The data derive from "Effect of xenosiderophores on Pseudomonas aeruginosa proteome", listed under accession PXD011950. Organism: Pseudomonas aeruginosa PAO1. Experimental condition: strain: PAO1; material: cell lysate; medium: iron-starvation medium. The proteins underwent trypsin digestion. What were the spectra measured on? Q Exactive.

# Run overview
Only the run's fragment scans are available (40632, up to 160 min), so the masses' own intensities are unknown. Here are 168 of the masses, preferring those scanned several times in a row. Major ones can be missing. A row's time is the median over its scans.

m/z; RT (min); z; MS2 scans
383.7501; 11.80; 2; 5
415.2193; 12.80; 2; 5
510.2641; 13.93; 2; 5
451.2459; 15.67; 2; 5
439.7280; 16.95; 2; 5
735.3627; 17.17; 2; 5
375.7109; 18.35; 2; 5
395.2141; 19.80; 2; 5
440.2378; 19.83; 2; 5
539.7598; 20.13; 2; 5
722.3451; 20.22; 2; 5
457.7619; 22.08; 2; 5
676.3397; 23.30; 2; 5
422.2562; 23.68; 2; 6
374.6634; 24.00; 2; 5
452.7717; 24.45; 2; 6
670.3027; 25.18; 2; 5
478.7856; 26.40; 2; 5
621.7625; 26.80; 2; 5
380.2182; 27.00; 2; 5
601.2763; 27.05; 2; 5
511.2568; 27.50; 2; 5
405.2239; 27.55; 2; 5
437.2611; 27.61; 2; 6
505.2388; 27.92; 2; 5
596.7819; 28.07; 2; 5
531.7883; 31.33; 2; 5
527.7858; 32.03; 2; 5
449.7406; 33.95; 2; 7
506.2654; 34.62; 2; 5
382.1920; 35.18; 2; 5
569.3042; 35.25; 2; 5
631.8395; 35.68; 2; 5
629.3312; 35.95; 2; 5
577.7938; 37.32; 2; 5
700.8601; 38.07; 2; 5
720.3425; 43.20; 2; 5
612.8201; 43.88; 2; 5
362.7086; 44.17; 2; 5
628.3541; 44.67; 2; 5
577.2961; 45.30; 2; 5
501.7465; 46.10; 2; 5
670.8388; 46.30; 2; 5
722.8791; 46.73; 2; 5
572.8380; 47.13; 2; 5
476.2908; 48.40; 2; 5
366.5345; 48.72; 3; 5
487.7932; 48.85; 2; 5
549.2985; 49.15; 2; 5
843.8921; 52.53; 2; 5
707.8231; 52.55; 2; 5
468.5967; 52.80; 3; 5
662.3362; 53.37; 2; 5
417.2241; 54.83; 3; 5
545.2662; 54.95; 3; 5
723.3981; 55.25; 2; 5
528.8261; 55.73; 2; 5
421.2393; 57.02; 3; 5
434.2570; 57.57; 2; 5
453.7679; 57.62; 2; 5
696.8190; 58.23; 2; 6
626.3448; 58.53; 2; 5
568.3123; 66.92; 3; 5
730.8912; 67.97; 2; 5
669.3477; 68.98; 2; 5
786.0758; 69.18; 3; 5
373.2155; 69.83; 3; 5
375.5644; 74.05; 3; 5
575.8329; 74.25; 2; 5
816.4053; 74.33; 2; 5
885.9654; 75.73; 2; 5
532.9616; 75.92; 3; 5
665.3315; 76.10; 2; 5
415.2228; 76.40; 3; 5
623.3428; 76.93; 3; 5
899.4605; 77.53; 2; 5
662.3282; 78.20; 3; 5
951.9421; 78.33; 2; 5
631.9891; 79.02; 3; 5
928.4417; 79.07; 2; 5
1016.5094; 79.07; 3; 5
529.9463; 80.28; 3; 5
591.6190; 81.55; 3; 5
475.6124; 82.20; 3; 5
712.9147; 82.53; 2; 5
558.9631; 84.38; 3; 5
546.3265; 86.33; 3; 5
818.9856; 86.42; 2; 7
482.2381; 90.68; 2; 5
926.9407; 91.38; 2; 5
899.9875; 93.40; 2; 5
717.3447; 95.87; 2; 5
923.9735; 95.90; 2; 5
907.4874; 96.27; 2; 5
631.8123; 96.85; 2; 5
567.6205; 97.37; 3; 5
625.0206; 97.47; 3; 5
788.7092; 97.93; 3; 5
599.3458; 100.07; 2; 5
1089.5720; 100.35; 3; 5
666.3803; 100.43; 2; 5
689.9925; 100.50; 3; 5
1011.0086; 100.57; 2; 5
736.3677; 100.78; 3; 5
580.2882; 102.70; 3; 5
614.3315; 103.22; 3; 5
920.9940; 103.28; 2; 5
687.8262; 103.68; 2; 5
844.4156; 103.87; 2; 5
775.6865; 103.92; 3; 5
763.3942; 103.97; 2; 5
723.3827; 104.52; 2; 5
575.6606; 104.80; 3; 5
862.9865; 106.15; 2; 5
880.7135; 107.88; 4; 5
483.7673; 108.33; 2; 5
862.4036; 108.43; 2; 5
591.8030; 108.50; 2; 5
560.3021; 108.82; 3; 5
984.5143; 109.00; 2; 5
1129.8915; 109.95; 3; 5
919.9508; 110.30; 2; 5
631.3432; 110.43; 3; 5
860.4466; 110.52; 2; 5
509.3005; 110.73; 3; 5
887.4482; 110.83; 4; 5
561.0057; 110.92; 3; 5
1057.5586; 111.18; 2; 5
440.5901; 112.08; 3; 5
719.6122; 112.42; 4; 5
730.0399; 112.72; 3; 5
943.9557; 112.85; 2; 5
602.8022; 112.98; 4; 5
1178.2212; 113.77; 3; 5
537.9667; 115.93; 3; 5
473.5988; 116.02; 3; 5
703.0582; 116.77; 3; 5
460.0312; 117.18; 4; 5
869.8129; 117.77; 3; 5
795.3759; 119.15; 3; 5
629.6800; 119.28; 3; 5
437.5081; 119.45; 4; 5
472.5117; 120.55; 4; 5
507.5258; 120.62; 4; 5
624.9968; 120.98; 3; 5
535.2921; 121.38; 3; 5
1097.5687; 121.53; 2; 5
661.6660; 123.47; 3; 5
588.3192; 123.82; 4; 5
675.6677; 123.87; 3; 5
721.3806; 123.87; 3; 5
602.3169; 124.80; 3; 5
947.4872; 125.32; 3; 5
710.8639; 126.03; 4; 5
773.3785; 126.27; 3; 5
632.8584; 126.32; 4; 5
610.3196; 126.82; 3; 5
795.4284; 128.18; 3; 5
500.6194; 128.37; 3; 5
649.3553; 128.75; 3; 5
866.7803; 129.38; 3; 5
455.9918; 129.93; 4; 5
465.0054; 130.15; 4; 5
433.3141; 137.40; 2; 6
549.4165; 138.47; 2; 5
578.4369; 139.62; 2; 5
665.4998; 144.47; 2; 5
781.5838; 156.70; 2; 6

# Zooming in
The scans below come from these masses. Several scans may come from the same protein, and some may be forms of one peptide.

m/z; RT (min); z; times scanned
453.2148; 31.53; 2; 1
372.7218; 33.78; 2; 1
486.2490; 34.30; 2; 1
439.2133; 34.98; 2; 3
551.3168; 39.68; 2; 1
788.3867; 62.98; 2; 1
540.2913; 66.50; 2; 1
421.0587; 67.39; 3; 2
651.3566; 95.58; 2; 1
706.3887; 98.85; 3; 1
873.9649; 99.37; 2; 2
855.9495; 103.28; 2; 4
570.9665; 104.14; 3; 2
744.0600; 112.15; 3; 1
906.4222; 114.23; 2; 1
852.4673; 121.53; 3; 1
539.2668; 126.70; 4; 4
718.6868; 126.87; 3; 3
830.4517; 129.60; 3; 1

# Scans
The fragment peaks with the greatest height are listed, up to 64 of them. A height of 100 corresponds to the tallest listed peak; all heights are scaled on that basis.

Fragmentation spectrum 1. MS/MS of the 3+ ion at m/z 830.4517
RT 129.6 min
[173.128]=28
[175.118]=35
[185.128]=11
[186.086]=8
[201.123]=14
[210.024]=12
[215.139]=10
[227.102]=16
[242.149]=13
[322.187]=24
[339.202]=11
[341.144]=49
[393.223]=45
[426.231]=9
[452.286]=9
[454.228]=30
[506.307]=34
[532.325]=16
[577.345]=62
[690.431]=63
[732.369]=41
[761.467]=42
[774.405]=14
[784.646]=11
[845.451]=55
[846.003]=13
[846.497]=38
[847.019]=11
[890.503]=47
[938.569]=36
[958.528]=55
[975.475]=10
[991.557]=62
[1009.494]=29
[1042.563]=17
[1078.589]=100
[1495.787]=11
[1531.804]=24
Peptide call: LGAAAGGYAILPENLSTEALAIAFR, 0.99
Peaks accounted for:
y(1)	175.118
y(2)	322.187
y(3)	393.223
y(4)	506.307
y(5)	577.345
y(6)	690.431
y(7)	761.467
y(8)	890.503
y(9)	991.557
y(10)	1078.589
y(14)	1531.804
b(3)	242.149
b(9)	732.369
b(10)	845.451
b(11)	958.528
internal LS-CO	173.128
internal AI	185.128
internal AGG	186.086
internal LS	201.123
internal PE	227.102
internal PEN	341.144
internal LPEN	454.228

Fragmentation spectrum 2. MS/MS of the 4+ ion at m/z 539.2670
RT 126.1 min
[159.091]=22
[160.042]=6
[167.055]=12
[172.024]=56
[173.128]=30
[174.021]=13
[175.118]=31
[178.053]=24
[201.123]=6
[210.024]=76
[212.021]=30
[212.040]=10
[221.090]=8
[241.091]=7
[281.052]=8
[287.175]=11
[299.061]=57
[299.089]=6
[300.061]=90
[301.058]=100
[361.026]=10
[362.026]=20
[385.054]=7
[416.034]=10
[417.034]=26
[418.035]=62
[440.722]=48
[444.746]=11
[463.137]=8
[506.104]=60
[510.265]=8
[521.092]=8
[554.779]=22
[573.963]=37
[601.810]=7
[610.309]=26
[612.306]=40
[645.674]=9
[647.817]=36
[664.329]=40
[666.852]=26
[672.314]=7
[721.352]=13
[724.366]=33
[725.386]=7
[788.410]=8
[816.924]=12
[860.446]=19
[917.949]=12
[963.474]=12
Peptide call: YGVDSGKDLAEMSLDELRR, 0.99
Peaks accounted for:
y(1)	175.118
y(4) 2+	287.175
y(7) 2+	444.746
y(8) 2+	510.265
y(10) 2+	610.309
y(11) 2+	666.852
y(12) 2+	724.366
y(13) 2+	788.410
y(14) 2+	816.924
y(15) 2+	860.446
y(15) 3+	573.963
y(16) 2+	917.949
y(16) 3+	612.306
y(18) 3+	664.329
b(2)	221.090

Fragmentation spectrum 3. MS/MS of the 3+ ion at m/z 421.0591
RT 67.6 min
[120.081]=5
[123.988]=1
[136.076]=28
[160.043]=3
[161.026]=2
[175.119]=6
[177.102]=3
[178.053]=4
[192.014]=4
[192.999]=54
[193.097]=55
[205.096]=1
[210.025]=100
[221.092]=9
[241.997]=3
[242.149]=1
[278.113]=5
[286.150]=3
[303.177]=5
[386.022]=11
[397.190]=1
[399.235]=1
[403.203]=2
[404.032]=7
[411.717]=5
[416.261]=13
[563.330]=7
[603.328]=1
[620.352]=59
Peptide call: none found

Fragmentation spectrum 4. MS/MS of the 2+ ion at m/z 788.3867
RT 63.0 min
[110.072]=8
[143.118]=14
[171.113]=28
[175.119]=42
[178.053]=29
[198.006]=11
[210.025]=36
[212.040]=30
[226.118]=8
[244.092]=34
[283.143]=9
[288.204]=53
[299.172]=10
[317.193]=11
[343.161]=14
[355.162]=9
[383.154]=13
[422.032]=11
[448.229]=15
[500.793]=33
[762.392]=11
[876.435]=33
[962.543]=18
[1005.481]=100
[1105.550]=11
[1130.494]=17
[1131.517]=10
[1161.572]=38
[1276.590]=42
Peptide call: no confident match

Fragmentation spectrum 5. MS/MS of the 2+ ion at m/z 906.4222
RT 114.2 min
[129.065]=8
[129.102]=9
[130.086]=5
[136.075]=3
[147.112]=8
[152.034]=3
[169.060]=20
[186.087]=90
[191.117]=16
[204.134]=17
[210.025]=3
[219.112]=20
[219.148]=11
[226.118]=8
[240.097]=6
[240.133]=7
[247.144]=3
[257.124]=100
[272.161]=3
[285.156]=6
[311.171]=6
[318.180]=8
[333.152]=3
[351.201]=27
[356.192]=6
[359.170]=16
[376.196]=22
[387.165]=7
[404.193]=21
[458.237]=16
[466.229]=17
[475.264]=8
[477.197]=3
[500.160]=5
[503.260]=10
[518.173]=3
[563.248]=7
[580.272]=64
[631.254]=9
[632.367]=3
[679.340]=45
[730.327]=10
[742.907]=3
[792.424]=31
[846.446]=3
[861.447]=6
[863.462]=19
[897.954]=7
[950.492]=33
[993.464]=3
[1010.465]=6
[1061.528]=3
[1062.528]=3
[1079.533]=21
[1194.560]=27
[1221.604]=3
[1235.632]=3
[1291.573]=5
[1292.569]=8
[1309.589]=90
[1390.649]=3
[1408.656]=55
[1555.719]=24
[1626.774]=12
Peptide call: GQAFVDDESALVNDFGK, 0.99
Peaks accounted for:
y(1)	147.112
y(2)	204.134
y(3)	351.201
y(4)	466.229
y(5)	580.272
y(6)	679.340
y(7)	792.424
y(8)	863.462
y(9)	950.492
y(10)	1079.533
y(11)	1194.560
y(12)	1309.589
y(13)	1408.656
y(14)	1555.719
y(15)	1626.774
b(2)	186.087
b(3)	257.124
b(4)	404.193
b(5)	503.260
y(1)-H2O	129.102
y(1)-NH3	130.086
y(5)-NH3	563.248
y(10)-H2O	1061.528
y(12)-H2O	1291.573
y(12)-NH3	1292.569
y(13)-H2O	1390.649
b(2)-NH3	169.060
b(3)-NH3	240.097
b(4)-NH3	387.165
a(4)	376.196
a(5)	475.264
internal AF-CO	191.117
internal AF	219.112
internal FV-CO	219.148
internal FV	247.144
internal SAL	272.161
internal AFV	318.180
internal FVDD	477.197
y(10)-H2O isotope	1062.528

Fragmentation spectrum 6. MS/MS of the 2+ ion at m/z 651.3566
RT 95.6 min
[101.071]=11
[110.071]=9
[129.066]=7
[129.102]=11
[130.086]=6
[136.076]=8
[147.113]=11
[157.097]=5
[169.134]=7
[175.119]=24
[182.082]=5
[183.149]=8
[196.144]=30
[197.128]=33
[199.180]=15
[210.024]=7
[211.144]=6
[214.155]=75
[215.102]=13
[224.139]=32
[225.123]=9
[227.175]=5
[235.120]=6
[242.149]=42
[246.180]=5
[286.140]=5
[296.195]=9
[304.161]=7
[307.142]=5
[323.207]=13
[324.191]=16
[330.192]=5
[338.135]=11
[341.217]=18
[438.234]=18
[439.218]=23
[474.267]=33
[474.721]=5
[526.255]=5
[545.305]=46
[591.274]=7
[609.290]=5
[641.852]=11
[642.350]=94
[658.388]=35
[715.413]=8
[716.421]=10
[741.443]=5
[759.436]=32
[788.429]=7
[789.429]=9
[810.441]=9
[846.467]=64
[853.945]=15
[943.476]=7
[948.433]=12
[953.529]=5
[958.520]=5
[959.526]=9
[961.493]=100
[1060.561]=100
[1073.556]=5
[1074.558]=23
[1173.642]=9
Peptide call: QLVDSTLAGLER, 0.99
Peaks accounted for:
y(1)	175.119
y(2)	304.161
y(4)	474.267
y(5)	545.305
y(6)	658.388
y(7)	759.436
y(8)	846.467
y(9)	961.493
y(10)	1060.561
y(11)	1173.642
b(2)	242.149
b(3)	341.217
y(9)-H2O	943.476
b(2)-H2O	224.139
b(2)-NH3	225.123
b(3)-H2O	323.207
b(3)-NH3	324.191
b(4)-H2O	438.234
b(4)-NH3	439.218
b(5)-NH3	526.255
b(8)-H2O	810.441
a(1)	101.071
a(2)	214.155
p-H2O 2+	642.350
internal AG	129.066
internal VD	215.102

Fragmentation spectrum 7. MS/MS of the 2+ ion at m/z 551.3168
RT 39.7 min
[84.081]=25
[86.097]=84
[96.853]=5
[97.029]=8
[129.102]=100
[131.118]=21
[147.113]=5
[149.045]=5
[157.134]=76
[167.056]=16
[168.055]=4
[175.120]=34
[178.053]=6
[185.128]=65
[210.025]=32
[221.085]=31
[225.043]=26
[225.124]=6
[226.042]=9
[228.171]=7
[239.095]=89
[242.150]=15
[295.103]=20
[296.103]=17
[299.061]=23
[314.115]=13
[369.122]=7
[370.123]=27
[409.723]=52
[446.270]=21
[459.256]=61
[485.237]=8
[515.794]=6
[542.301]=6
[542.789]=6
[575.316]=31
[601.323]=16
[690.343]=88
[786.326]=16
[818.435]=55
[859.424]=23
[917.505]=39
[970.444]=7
Peptide call: AIVKDEAVTR, 0.99
Peaks accounted for:
y(1)	175.120
y(4)	446.270
y(5)	575.316
y(6)	690.343
y(7)	818.435
y(7) 2+	409.723
y(8)	917.505
y(8) 2+	459.256
y(9) 2+	515.794
b(2)	185.128
a(2)	157.134
internal VK	228.171
imm(K-NH3)	84.081
imm(L/I)	86.097

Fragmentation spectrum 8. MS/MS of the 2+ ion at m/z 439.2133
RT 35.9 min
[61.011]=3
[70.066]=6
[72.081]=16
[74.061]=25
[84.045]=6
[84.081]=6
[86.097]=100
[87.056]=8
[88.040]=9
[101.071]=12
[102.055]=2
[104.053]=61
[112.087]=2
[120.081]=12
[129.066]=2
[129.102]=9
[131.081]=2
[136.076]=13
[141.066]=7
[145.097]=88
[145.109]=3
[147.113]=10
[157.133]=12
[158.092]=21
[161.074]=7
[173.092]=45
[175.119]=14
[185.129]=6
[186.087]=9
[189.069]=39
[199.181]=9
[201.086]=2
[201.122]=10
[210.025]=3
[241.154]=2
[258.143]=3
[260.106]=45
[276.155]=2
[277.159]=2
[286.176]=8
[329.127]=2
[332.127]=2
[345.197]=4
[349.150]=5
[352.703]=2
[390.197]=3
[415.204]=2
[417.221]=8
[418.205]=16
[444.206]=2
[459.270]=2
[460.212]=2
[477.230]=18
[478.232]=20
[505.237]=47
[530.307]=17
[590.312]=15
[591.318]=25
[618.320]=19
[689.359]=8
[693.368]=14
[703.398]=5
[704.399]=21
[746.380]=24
Peptide call: MGALSGGER, 0.99
Peaks accounted for:
y(1)	175.119
y(4)	418.205
y(5)	505.237
y(6)	618.320
y(7)	689.359
y(8)	746.380
b(2)	189.069
b(3)	260.106
y(1)-NH3	158.092
a(2)	161.074
internal GA-CO	101.071
internal GA	129.066
internal AL-CO	157.133
internal AL	185.129
internal LS	201.122
internal LSG	258.143
imm(E-H2O)	84.045
imm(L/I)	86.097
imm(E)	102.055
imm(M)	104.053
imm(R-NH3)	112.087
Looks chimeric with: NAYLQNR, 2+, precursor 439.73. Ions: b(2) 186.087, b(3) 349.150, y(3) 417.221, y(4) 530.307, y(5) 693.368

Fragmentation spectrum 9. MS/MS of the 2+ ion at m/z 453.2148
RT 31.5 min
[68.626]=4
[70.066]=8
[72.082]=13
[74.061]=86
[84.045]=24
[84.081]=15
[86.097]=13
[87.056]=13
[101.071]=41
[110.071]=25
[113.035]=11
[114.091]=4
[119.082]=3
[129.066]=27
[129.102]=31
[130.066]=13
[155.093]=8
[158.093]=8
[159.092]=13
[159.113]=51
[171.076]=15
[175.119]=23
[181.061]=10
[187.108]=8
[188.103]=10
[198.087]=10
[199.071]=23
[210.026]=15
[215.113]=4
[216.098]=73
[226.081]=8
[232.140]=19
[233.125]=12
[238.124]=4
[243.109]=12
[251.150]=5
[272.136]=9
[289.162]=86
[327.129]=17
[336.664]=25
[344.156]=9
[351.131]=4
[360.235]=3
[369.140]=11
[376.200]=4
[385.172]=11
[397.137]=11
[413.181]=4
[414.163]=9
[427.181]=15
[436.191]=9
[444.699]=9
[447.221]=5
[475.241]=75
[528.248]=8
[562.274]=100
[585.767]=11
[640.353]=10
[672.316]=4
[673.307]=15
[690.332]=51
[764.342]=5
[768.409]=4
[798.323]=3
Peptide call: TNQSWGGR, 0.99
Peaks accounted for:
y(1)	175.119
y(2)	232.140
y(3)	289.162
y(4)	475.241
y(4) 2+	238.124
y(5)	562.274
y(6)	690.332
b(2)	216.098
b(3)	344.156
y(1)-NH3	158.093
y(2)-NH3	215.113
y(3)-NH3	272.136
y(6)-H2O	672.316
y(6)-NH3	673.307
y(6)-H2O 2+	336.664
b(2)-H2O	198.087
b(2)-NH3	199.071
b(3)-NH3	327.129
b(4)-H2O	413.181
b(4)-NH3	414.163
a(1)	74.061
a(2)	188.103
p-NH3 2+	444.699
internal NQ	243.109
imm(Q-NH3)	84.045
imm(N)	87.056
imm(Q)	101.071
imm(W)	159.092

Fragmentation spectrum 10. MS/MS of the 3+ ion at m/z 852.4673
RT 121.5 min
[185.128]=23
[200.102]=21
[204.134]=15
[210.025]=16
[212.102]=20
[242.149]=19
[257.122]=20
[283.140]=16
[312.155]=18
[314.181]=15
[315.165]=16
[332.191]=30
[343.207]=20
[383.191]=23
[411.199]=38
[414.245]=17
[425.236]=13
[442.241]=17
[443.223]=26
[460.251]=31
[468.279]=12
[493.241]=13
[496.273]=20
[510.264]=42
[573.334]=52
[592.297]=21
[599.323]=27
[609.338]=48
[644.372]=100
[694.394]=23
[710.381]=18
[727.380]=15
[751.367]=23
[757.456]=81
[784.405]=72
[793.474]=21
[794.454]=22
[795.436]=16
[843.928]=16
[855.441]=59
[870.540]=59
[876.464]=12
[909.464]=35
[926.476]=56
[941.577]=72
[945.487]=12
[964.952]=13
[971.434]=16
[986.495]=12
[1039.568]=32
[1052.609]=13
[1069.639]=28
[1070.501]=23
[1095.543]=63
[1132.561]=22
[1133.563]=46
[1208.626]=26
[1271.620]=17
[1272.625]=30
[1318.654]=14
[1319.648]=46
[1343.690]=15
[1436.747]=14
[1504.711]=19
Peptide call: ALPNAQVVTFETSQQALLALQQGK, 0.90
Peaks accounted for:
y(2)	204.134
y(3)	332.191
y(4)	460.251
y(5)	573.334
y(6)	644.372
y(7)	757.456
y(8)	870.540
y(9)	941.577
y(10)	1069.639
b(2)	185.128
b(7)	694.394
y(3)-H2O	314.181
y(3)-NH3	315.165
y(4)-H2O	442.241
y(4)-NH3	443.223
y(10)-NH3	1052.609
internal PNA	283.140
internal PNAQ	411.199
internal PNAQV	510.264
internal PNAQVV	609.338

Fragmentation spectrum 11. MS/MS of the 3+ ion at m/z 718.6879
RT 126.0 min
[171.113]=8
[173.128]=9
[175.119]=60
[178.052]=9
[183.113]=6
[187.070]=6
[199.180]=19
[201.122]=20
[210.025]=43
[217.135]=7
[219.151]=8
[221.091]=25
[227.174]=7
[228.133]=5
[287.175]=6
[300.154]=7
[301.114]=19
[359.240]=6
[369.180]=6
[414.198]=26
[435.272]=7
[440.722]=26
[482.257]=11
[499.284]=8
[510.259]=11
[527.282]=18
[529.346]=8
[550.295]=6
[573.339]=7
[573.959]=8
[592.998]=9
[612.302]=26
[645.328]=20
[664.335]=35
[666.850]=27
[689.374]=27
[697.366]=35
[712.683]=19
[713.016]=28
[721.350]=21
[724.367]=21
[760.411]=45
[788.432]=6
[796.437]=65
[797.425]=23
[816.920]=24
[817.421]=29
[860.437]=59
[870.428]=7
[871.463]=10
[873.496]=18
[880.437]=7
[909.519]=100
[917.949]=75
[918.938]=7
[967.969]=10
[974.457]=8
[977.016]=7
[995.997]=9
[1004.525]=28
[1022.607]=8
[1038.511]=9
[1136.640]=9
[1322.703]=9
The same neutral mass as scan 2, in a different charge state and at about the same time. The peaks in common include that scan's y(4) 2+, y(11) 2+, y(12) 2+, y(14) 2+, y(15) 2+, y(16) 2+, y(16) 3+ and y(18) 3+.
Peptide call: YGVDSGKDLAEMSLDELRR, 0.99
Peaks accounted for:
y(1)	175.119
y(4)	573.339
y(4) 2+	287.175
y(11) 2+	666.850
y(12) 2+	724.367
y(14) 2+	816.920
y(15) 2+	860.437
y(16) 2+	917.949
y(16) 3+	612.302
y(17) 3+	645.328
y(18) 2+	995.997
y(18) 3+	664.335
b(2)	221.091
y(7)-NH3	871.463
p-H2O 3+	712.683
p-NH3 3+	713.016
internal DLA	300.154
y(14) 2+ isotope	817.421
Looks chimeric with: VNAGALASDAPALMIAC(cam)GLALR, 3+, precursor 719.05. Ions: y(3) 359.240, y(5) 529.346, y(6) 689.374, y(7) 760.411, b(10) 870.428, y(8) 873.496

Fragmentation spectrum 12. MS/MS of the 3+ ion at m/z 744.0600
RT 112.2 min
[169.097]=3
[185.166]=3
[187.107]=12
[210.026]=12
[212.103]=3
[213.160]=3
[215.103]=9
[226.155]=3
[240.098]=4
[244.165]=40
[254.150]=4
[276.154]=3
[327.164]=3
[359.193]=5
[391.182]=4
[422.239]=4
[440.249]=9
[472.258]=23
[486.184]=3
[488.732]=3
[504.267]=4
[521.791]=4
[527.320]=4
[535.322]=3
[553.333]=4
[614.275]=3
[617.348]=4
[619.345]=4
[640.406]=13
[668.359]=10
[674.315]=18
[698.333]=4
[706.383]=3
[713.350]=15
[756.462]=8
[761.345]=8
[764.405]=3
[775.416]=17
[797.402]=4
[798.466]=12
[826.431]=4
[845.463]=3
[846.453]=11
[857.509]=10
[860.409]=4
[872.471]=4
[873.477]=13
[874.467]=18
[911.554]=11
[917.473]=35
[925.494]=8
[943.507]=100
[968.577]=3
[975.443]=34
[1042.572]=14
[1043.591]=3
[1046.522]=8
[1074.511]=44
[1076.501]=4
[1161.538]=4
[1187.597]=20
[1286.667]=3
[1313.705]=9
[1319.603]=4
Peptide call: KGEIVIGTLGTDEPNSFIDPK, 0.99
Peaks accounted for:
y(2)	244.165
y(3)	359.193
y(5)	619.345
y(6)	706.383
y(8)	917.473
y(9)	1046.522
y(10)	1161.538
y(12)	1319.603
b(5)	527.320
b(6)	640.406
b(8)	798.466
b(9)	911.554
b(10)	968.577
b(11) 2+	535.322
b(13)	1313.705
y(2)-H2O	226.155
b(2)-NH3	169.097
b(16)-H2O 2+	797.402
internal PNSFID	674.315
Looks chimeric with: DVFKPGSDEVIVPAGTLIDEK, 3+, precursor 743.73. Ions: b(2) 215.103, y(2) 276.154, y(3) 391.182, y(4) 504.267, y(5) 617.348, y(7) 775.416, y(8) 846.453, y(9) 943.507, b(9) 975.443, y(10) 1042.572, b(10) 1074.511, b(11) 1187.597, b(12) 1286.667

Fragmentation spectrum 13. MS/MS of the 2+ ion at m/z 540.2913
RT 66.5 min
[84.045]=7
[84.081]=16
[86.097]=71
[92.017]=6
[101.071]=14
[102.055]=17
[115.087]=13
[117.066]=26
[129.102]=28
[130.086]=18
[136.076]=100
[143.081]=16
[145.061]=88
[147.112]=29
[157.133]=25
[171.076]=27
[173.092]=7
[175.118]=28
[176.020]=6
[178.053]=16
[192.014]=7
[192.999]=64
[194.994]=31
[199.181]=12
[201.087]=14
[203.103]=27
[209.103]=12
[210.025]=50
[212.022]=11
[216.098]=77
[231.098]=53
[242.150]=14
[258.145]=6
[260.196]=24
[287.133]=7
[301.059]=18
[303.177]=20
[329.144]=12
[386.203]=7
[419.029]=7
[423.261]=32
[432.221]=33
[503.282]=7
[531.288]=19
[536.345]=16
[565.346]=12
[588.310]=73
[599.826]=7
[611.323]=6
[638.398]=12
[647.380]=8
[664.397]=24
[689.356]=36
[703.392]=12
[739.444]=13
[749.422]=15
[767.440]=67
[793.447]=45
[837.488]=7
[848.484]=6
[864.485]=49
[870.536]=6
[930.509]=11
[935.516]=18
Peptide call: SGAAEQLYLK, 0.99
Peaks accounted for:
y(1)	147.112
y(2)	260.196
y(3)	423.261
y(4)	536.345
y(5)	664.397
y(6)	793.447
y(7)	864.485
y(8)	935.516
b(2)	145.061
b(3)	216.098
b(4)	287.133
y(1)-H2O	129.102
y(1)-NH3	130.086
y(5)-NH3	647.380
a(2)	117.066
p-H2O 2+	531.288
internal AA-CO	115.087
internal AA	143.081
internal AE-CO	173.092
internal AE	201.087
internal QL	242.150
internal AEQ	329.144
imm(E-H2O)	84.045
imm(K-NH3)	84.081
imm(L/I)	86.097
imm(Q)	101.071
imm(E)	102.055
imm(Y)	136.076
Looks chimeric with: IIRPSAEYTGVEQR, 3+, precursor 540.29. Ions: y(1) 175.118, y(2) 303.177, y(3) 432.221, y(5) 588.310, b(6) 638.398, y(6) 689.356, b(7) 767.440, b(8) 930.509

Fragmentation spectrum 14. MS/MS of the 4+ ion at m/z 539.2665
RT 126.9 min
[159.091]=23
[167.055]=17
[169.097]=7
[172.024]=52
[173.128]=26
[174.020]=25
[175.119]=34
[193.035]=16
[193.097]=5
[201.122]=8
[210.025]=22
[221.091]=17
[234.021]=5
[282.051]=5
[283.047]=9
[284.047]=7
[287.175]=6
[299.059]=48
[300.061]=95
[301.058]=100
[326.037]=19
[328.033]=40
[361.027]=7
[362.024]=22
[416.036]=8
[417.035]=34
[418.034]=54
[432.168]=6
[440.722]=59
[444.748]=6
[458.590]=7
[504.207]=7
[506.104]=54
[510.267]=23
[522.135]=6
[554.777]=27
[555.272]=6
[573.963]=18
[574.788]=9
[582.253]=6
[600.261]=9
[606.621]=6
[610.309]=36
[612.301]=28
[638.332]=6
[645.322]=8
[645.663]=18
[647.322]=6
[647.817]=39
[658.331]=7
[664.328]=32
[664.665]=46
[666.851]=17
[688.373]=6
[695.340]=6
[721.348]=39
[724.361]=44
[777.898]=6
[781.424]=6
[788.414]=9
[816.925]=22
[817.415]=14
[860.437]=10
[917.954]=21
The same precursor as scan 2. Recurring here: that scan's y(12) 2+, y(13) 2+, y(14) 2+, y(15) 2+, y(15) 3+, y(16) 2+, y(16) 3+ and y(18) 3+.
Peptide call: YGVDSGKDLAEMSLDELRR, 0.99
Peaks accounted for:
y(1)	175.119
y(4) 2+	287.175
y(5)	688.373
y(7) 2+	444.748
y(8) 2+	510.267
y(9) 2+	574.788
y(10) 2+	610.309
y(11) 2+	666.851
y(12) 2+	724.361
y(13) 2+	788.414
y(14) 2+	816.925
y(15) 2+	860.437
y(15) 3+	573.963
y(16) 2+	917.954
y(16) 3+	612.301
y(17) 3+	645.322
y(18) 3+	664.328
b(2)	221.091
y(11)-NH3 2+	658.331
b(5)-H2O	504.207
a(2)	193.097
y(18) 3+ isotope	664.665

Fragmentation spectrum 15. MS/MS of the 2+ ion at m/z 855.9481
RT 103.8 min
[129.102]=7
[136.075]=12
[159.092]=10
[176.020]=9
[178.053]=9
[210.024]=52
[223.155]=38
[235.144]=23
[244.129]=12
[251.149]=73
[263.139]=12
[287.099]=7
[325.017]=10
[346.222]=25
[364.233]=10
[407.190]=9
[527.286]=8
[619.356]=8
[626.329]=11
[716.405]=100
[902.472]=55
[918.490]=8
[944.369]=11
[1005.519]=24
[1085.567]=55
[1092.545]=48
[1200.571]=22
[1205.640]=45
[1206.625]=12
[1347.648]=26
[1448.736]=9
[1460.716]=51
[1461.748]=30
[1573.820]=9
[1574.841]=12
Peptide call: HLLFDGPAASSLTPER, 0.90
Peaks accounted for:
y(11)	1085.567
y(12)	1200.571
y(13)	1347.648
y(14)	1460.716
y(15)	1573.820
b(2)	251.149
b(3)	364.233
b(5)	626.329
b(3)-H2O	346.222
a(2)	223.155

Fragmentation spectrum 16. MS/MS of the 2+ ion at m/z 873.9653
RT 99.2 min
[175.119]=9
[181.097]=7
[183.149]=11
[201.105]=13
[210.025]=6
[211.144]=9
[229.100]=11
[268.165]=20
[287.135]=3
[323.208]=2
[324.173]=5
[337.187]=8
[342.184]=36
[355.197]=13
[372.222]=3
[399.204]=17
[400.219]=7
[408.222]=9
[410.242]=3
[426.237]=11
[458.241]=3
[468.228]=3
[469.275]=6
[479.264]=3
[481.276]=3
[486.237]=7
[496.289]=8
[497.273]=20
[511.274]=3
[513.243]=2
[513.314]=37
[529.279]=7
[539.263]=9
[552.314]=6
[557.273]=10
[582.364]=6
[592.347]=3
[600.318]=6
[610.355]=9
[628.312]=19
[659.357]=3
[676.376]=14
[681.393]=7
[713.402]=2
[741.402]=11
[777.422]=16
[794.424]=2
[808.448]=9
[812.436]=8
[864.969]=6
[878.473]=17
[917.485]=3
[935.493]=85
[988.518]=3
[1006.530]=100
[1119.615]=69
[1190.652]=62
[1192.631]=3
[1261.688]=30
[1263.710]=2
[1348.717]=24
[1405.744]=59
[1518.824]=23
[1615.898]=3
Peptide call: MPLGSAALAGTTYPIQR, 0.99
Peaks accounted for:
y(1)	175.119
y(4)	513.314
y(5)	676.376
y(6)	777.422
y(7)	878.473
y(8)	935.493
y(9)	1006.530
y(10)	1119.615
y(11)	1190.652
y(12)	1261.688
y(13)	1348.717
y(14)	1405.744
y(15)	1518.824
y(16) 2+	808.448
b(2)	229.100
b(3)	342.184
b(4)	399.204
b(5)	486.237
b(6)	557.273
b(7)	628.312
b(8)	741.402
b(9)	812.436
y(4)-NH3	496.289
y(8)-H2O	917.485
y(9)-H2O	988.518
b(3)-H2O	324.173
b(5)-H2O	468.228
b(6)-H2O	539.263
b(9)-H2O	794.424
a(2)	201.105
a(5)	458.241
a(6)	529.279
a(7)	600.318
a(8)	713.402
internal PL-CO	183.149
internal PL	211.144
internal PLG	268.165
internal GSAA	287.135
internal PLGS	355.197
internal PLGSA	426.237
internal PLGSAA	497.273

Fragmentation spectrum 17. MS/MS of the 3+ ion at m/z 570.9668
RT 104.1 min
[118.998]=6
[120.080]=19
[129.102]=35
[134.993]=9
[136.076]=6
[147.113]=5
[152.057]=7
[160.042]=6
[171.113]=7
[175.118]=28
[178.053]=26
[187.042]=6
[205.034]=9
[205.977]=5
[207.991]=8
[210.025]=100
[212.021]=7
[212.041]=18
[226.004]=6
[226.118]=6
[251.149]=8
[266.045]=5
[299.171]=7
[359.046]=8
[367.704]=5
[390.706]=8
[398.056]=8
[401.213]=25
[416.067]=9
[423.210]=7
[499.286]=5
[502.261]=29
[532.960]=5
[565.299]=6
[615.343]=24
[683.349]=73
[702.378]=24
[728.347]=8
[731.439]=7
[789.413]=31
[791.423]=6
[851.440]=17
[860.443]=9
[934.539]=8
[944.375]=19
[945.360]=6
Peptide call: HLLFDGPAASSLTPER, 0.99
Peaks accounted for:
y(1)	175.118
y(3)	401.213
y(4)	502.261
y(5)	615.343
y(6)	702.378
y(7)	789.413
y(8)	860.443
b(2)	251.149
b(6)	683.349
b(7) 2+	390.706
b(8)	851.440
y(5)-H2O 2+	299.171
internal GPA	226.118
imm(F)	120.080

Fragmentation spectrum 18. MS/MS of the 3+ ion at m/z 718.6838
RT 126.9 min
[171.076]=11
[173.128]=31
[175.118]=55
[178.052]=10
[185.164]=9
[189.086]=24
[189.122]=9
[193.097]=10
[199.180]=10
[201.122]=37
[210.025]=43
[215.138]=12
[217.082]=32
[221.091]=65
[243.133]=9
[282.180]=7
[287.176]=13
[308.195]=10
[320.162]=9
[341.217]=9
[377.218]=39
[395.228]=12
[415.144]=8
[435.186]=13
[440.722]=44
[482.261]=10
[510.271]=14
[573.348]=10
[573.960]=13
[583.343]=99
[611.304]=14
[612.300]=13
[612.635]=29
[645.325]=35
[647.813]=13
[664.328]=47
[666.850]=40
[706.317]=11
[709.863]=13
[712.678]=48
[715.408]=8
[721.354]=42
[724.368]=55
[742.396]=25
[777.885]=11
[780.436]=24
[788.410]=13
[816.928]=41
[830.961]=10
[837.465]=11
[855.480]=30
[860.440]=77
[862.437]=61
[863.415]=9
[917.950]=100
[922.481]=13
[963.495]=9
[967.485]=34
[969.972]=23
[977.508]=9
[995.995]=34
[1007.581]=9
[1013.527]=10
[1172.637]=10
Same neutral mass as scan 14, in a different charge state and at about the same time. The peaks in common include scan 14's y(11) 2+, y(12) 2+, y(13) 2+, y(14) 2+, y(15) 2+, y(16) 2+, y(16) 3+ and y(17) 3+.
Peptide call: YGVDSGKDLAEMSLDELRR, 0.90
Peaks accounted for:
y(1)	175.118
y(4)	573.348
y(4) 2+	287.176
y(8) 2+	510.271
y(11) 2+	666.850
y(12) 2+	724.368
y(13) 2+	788.410
y(14) 2+	816.928
y(15) 2+	860.440
y(16) 2+	917.950
y(16) 3+	612.300
y(17) 2+	967.485
y(17) 3+	645.325
y(18) 2+	995.995
b(2)	221.091
b(3)	320.162
b(4)	435.186
a(2)	193.097
p-H2O 3+	712.678

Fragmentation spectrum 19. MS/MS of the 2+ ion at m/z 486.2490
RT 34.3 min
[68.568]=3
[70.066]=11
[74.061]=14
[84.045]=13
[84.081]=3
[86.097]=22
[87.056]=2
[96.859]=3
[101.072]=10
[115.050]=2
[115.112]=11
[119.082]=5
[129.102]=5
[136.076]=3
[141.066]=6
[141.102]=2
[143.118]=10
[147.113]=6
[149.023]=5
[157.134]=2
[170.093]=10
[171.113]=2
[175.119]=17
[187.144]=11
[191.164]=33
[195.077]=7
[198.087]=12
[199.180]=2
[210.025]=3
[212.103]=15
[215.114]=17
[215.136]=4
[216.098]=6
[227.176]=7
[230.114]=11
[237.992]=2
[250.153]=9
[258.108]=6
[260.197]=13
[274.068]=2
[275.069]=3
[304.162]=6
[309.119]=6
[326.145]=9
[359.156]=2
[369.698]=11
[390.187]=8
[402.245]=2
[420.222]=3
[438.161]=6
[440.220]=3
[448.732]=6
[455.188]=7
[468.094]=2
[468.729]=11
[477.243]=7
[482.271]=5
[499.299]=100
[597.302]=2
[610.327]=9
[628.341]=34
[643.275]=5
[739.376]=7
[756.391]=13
Peptide call: GGTQEPNIR, 0.99
Peaks accounted for:
y(1)	175.119
y(3)	402.245
y(4)	499.299
y(4) 2+	250.153
y(5)	628.341
b(2)	115.050
b(3)	216.098
y(4)-NH3	482.271
y(5)-H2O	610.327
y(6)-NH3	739.376
y(6)-H2O 2+	369.698
y(7)-H2O 2+	420.222
y(8)-H2O 2+	448.732
b(3)-H2O	198.087
b(4)-H2O	326.145
b(5)-H2O	455.188
a(2)	87.056
p-H2O 2+	477.243
internal PN	212.103
internal TQ	230.114
internal QE	258.108
internal TQE	359.156
imm(P)	70.066
imm(T)	74.061
imm(E-H2O)	84.045
imm(L/I)	86.097
imm(Q)	101.072

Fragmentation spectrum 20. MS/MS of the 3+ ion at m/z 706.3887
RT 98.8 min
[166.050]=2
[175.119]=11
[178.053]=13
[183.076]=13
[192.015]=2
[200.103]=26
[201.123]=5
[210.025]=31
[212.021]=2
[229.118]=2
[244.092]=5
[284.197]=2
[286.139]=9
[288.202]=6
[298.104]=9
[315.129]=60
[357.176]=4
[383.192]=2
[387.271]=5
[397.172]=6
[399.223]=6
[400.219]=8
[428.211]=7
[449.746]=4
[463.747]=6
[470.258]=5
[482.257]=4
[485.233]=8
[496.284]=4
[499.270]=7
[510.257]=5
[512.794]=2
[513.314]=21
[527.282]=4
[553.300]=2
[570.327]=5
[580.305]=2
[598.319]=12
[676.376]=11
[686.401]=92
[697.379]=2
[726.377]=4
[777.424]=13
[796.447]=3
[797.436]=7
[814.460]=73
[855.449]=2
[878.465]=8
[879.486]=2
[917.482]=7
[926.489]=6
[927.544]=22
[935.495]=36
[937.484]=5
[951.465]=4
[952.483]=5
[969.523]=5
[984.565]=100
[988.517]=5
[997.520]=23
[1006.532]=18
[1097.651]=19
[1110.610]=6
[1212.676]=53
Peptide call: VNRMPLGSAALAGTTYPIQR picked at isotope +1, 0.90
Peaks accounted for:
y(1)	175.119
y(4)	513.314
y(5)	676.376
y(6)	777.424
y(7)	878.465
y(8)	935.495
y(9)	1006.532
b(5)	598.319
b(8)	855.449
b(9)	926.489
b(9) 2+	463.747
b(10)	997.520
b(10) 2+	499.270
b(11)	1110.610
y(4)-NH3	496.284
y(8)-H2O	917.482
y(9)-H2O	988.517
b(5)-H2O	580.305
a(10)	969.523

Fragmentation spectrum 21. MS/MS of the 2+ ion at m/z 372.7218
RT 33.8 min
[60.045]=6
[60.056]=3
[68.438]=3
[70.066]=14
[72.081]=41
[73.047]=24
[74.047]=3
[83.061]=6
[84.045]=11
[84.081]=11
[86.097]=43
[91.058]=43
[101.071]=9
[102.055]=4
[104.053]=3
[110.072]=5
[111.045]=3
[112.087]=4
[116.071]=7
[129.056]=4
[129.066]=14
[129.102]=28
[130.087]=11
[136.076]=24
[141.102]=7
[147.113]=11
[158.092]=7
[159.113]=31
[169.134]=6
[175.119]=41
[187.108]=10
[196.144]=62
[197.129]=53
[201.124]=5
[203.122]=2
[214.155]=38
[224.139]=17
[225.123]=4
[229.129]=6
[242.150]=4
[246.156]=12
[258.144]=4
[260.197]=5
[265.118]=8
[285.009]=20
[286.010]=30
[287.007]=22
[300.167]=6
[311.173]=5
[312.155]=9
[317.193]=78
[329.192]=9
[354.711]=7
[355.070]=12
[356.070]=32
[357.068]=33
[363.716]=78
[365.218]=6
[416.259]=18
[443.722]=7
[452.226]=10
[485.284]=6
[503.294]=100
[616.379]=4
Peptide call: QISVAAR, 0.99
Peaks accounted for:
y(1)	175.119
y(2)	246.156
y(3)	317.193
y(4)	416.259
y(5)	503.294
y(6)	616.379
b(2)	242.150
y(1)-NH3	158.092
y(2)-NH3	229.129
y(3)-NH3	300.167
y(5)-H2O	485.284
b(2)-H2O	224.139
b(2)-NH3	225.123
b(3)-H2O	311.173
b(3)-NH3	312.155
a(1)	101.071
a(2)	214.155
p-H2O 2+	363.716
internal SV-CO	159.113
internal SV	187.108
internal IS	201.124
internal SVA	258.144
imm(S)	60.045
imm(V)	72.081
imm(Q-NH3)	84.045
imm(L/I)	86.097
imm(R-NH3)	112.087

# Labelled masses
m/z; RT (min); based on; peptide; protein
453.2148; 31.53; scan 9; TNQSWGGR; argH
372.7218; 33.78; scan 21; QISVAAR; Probable binding protein component of ABC transporter (Q9HWI6)
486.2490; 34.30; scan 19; GGTQEPNIR; Probable binding protein component of ABC transporter (Q9HWI6)
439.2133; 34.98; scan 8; MGALSGGER; Probable ATP-binding component of ABC transporter (Q9I173)
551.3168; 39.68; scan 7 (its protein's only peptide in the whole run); AIVKDEAVTR; ubiD (rests on one peptide)
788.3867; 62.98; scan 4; unknown; -
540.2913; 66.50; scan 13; SGAAEQLYLK; Probable binding protein component of ABC transporter (Q9HWI6)
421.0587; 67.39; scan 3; unknown; -
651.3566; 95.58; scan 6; QLVDSTLAGLER; Probable binding protein component of ABC transporter (Q9HWI6)
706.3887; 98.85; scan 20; VNRMPLGSAALAGTTYPIQR picked at isotope +1; argH
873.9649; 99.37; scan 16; MPLGSAALAGTTYPIQR; argH
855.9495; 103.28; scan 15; HLLFDGPAASSLTPER; Probable ATP-binding component of ABC transporter (Q9I173)
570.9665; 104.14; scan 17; HLLFDGPAASSLTPER; Probable ATP-binding component of ABC transporter (Q9I173)
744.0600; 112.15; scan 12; KGEIVIGTLGTDEPNSFIDPK; Probable binding protein component of ABC transporter (Q9HWI6)
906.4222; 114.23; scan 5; GQAFVDDESALVNDFGK; Probable binding protein component of ABC transporter (Q9HWI6)
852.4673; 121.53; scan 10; ALPNAQVVTFETSQQALLALQQGK; Probable binding protein component of ABC transporter (Q9HWI6)
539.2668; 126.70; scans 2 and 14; YGVDSGKDLAEMSLDELRR; argH
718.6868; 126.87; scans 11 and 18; YGVDSGKDLAEMSLDELRR; argH
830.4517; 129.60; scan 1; LGAAAGGYAILPENLSTEALAIAFR; Probable binding protein component of ABC transporter (Q9HWI6)

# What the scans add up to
- Scans 1, 5, 6, 10, 12, 13, 19 and 21: 8 peptides of Probable binding protein component of ABC transporter (PA4195, Q9HWI6). These scans cover residues 32-52, 79-85, 148-156, 158-223 and 231-252 of its 276 residues.
- Scans 2, 9, 11, 14, 16, 18 and 20: 4 peptides of Argininosuccinate lyase (argH, P50987). These scans cover residues 6-13, 195-214 and 399-417 of its 464 residues.
- Scans 8, 15 and 17: 2 peptides of Probable ATP-binding component of ABC transporter (PA2408, Q9I173). These scans cover residues 141-149 and 219-234 of its 251 residues.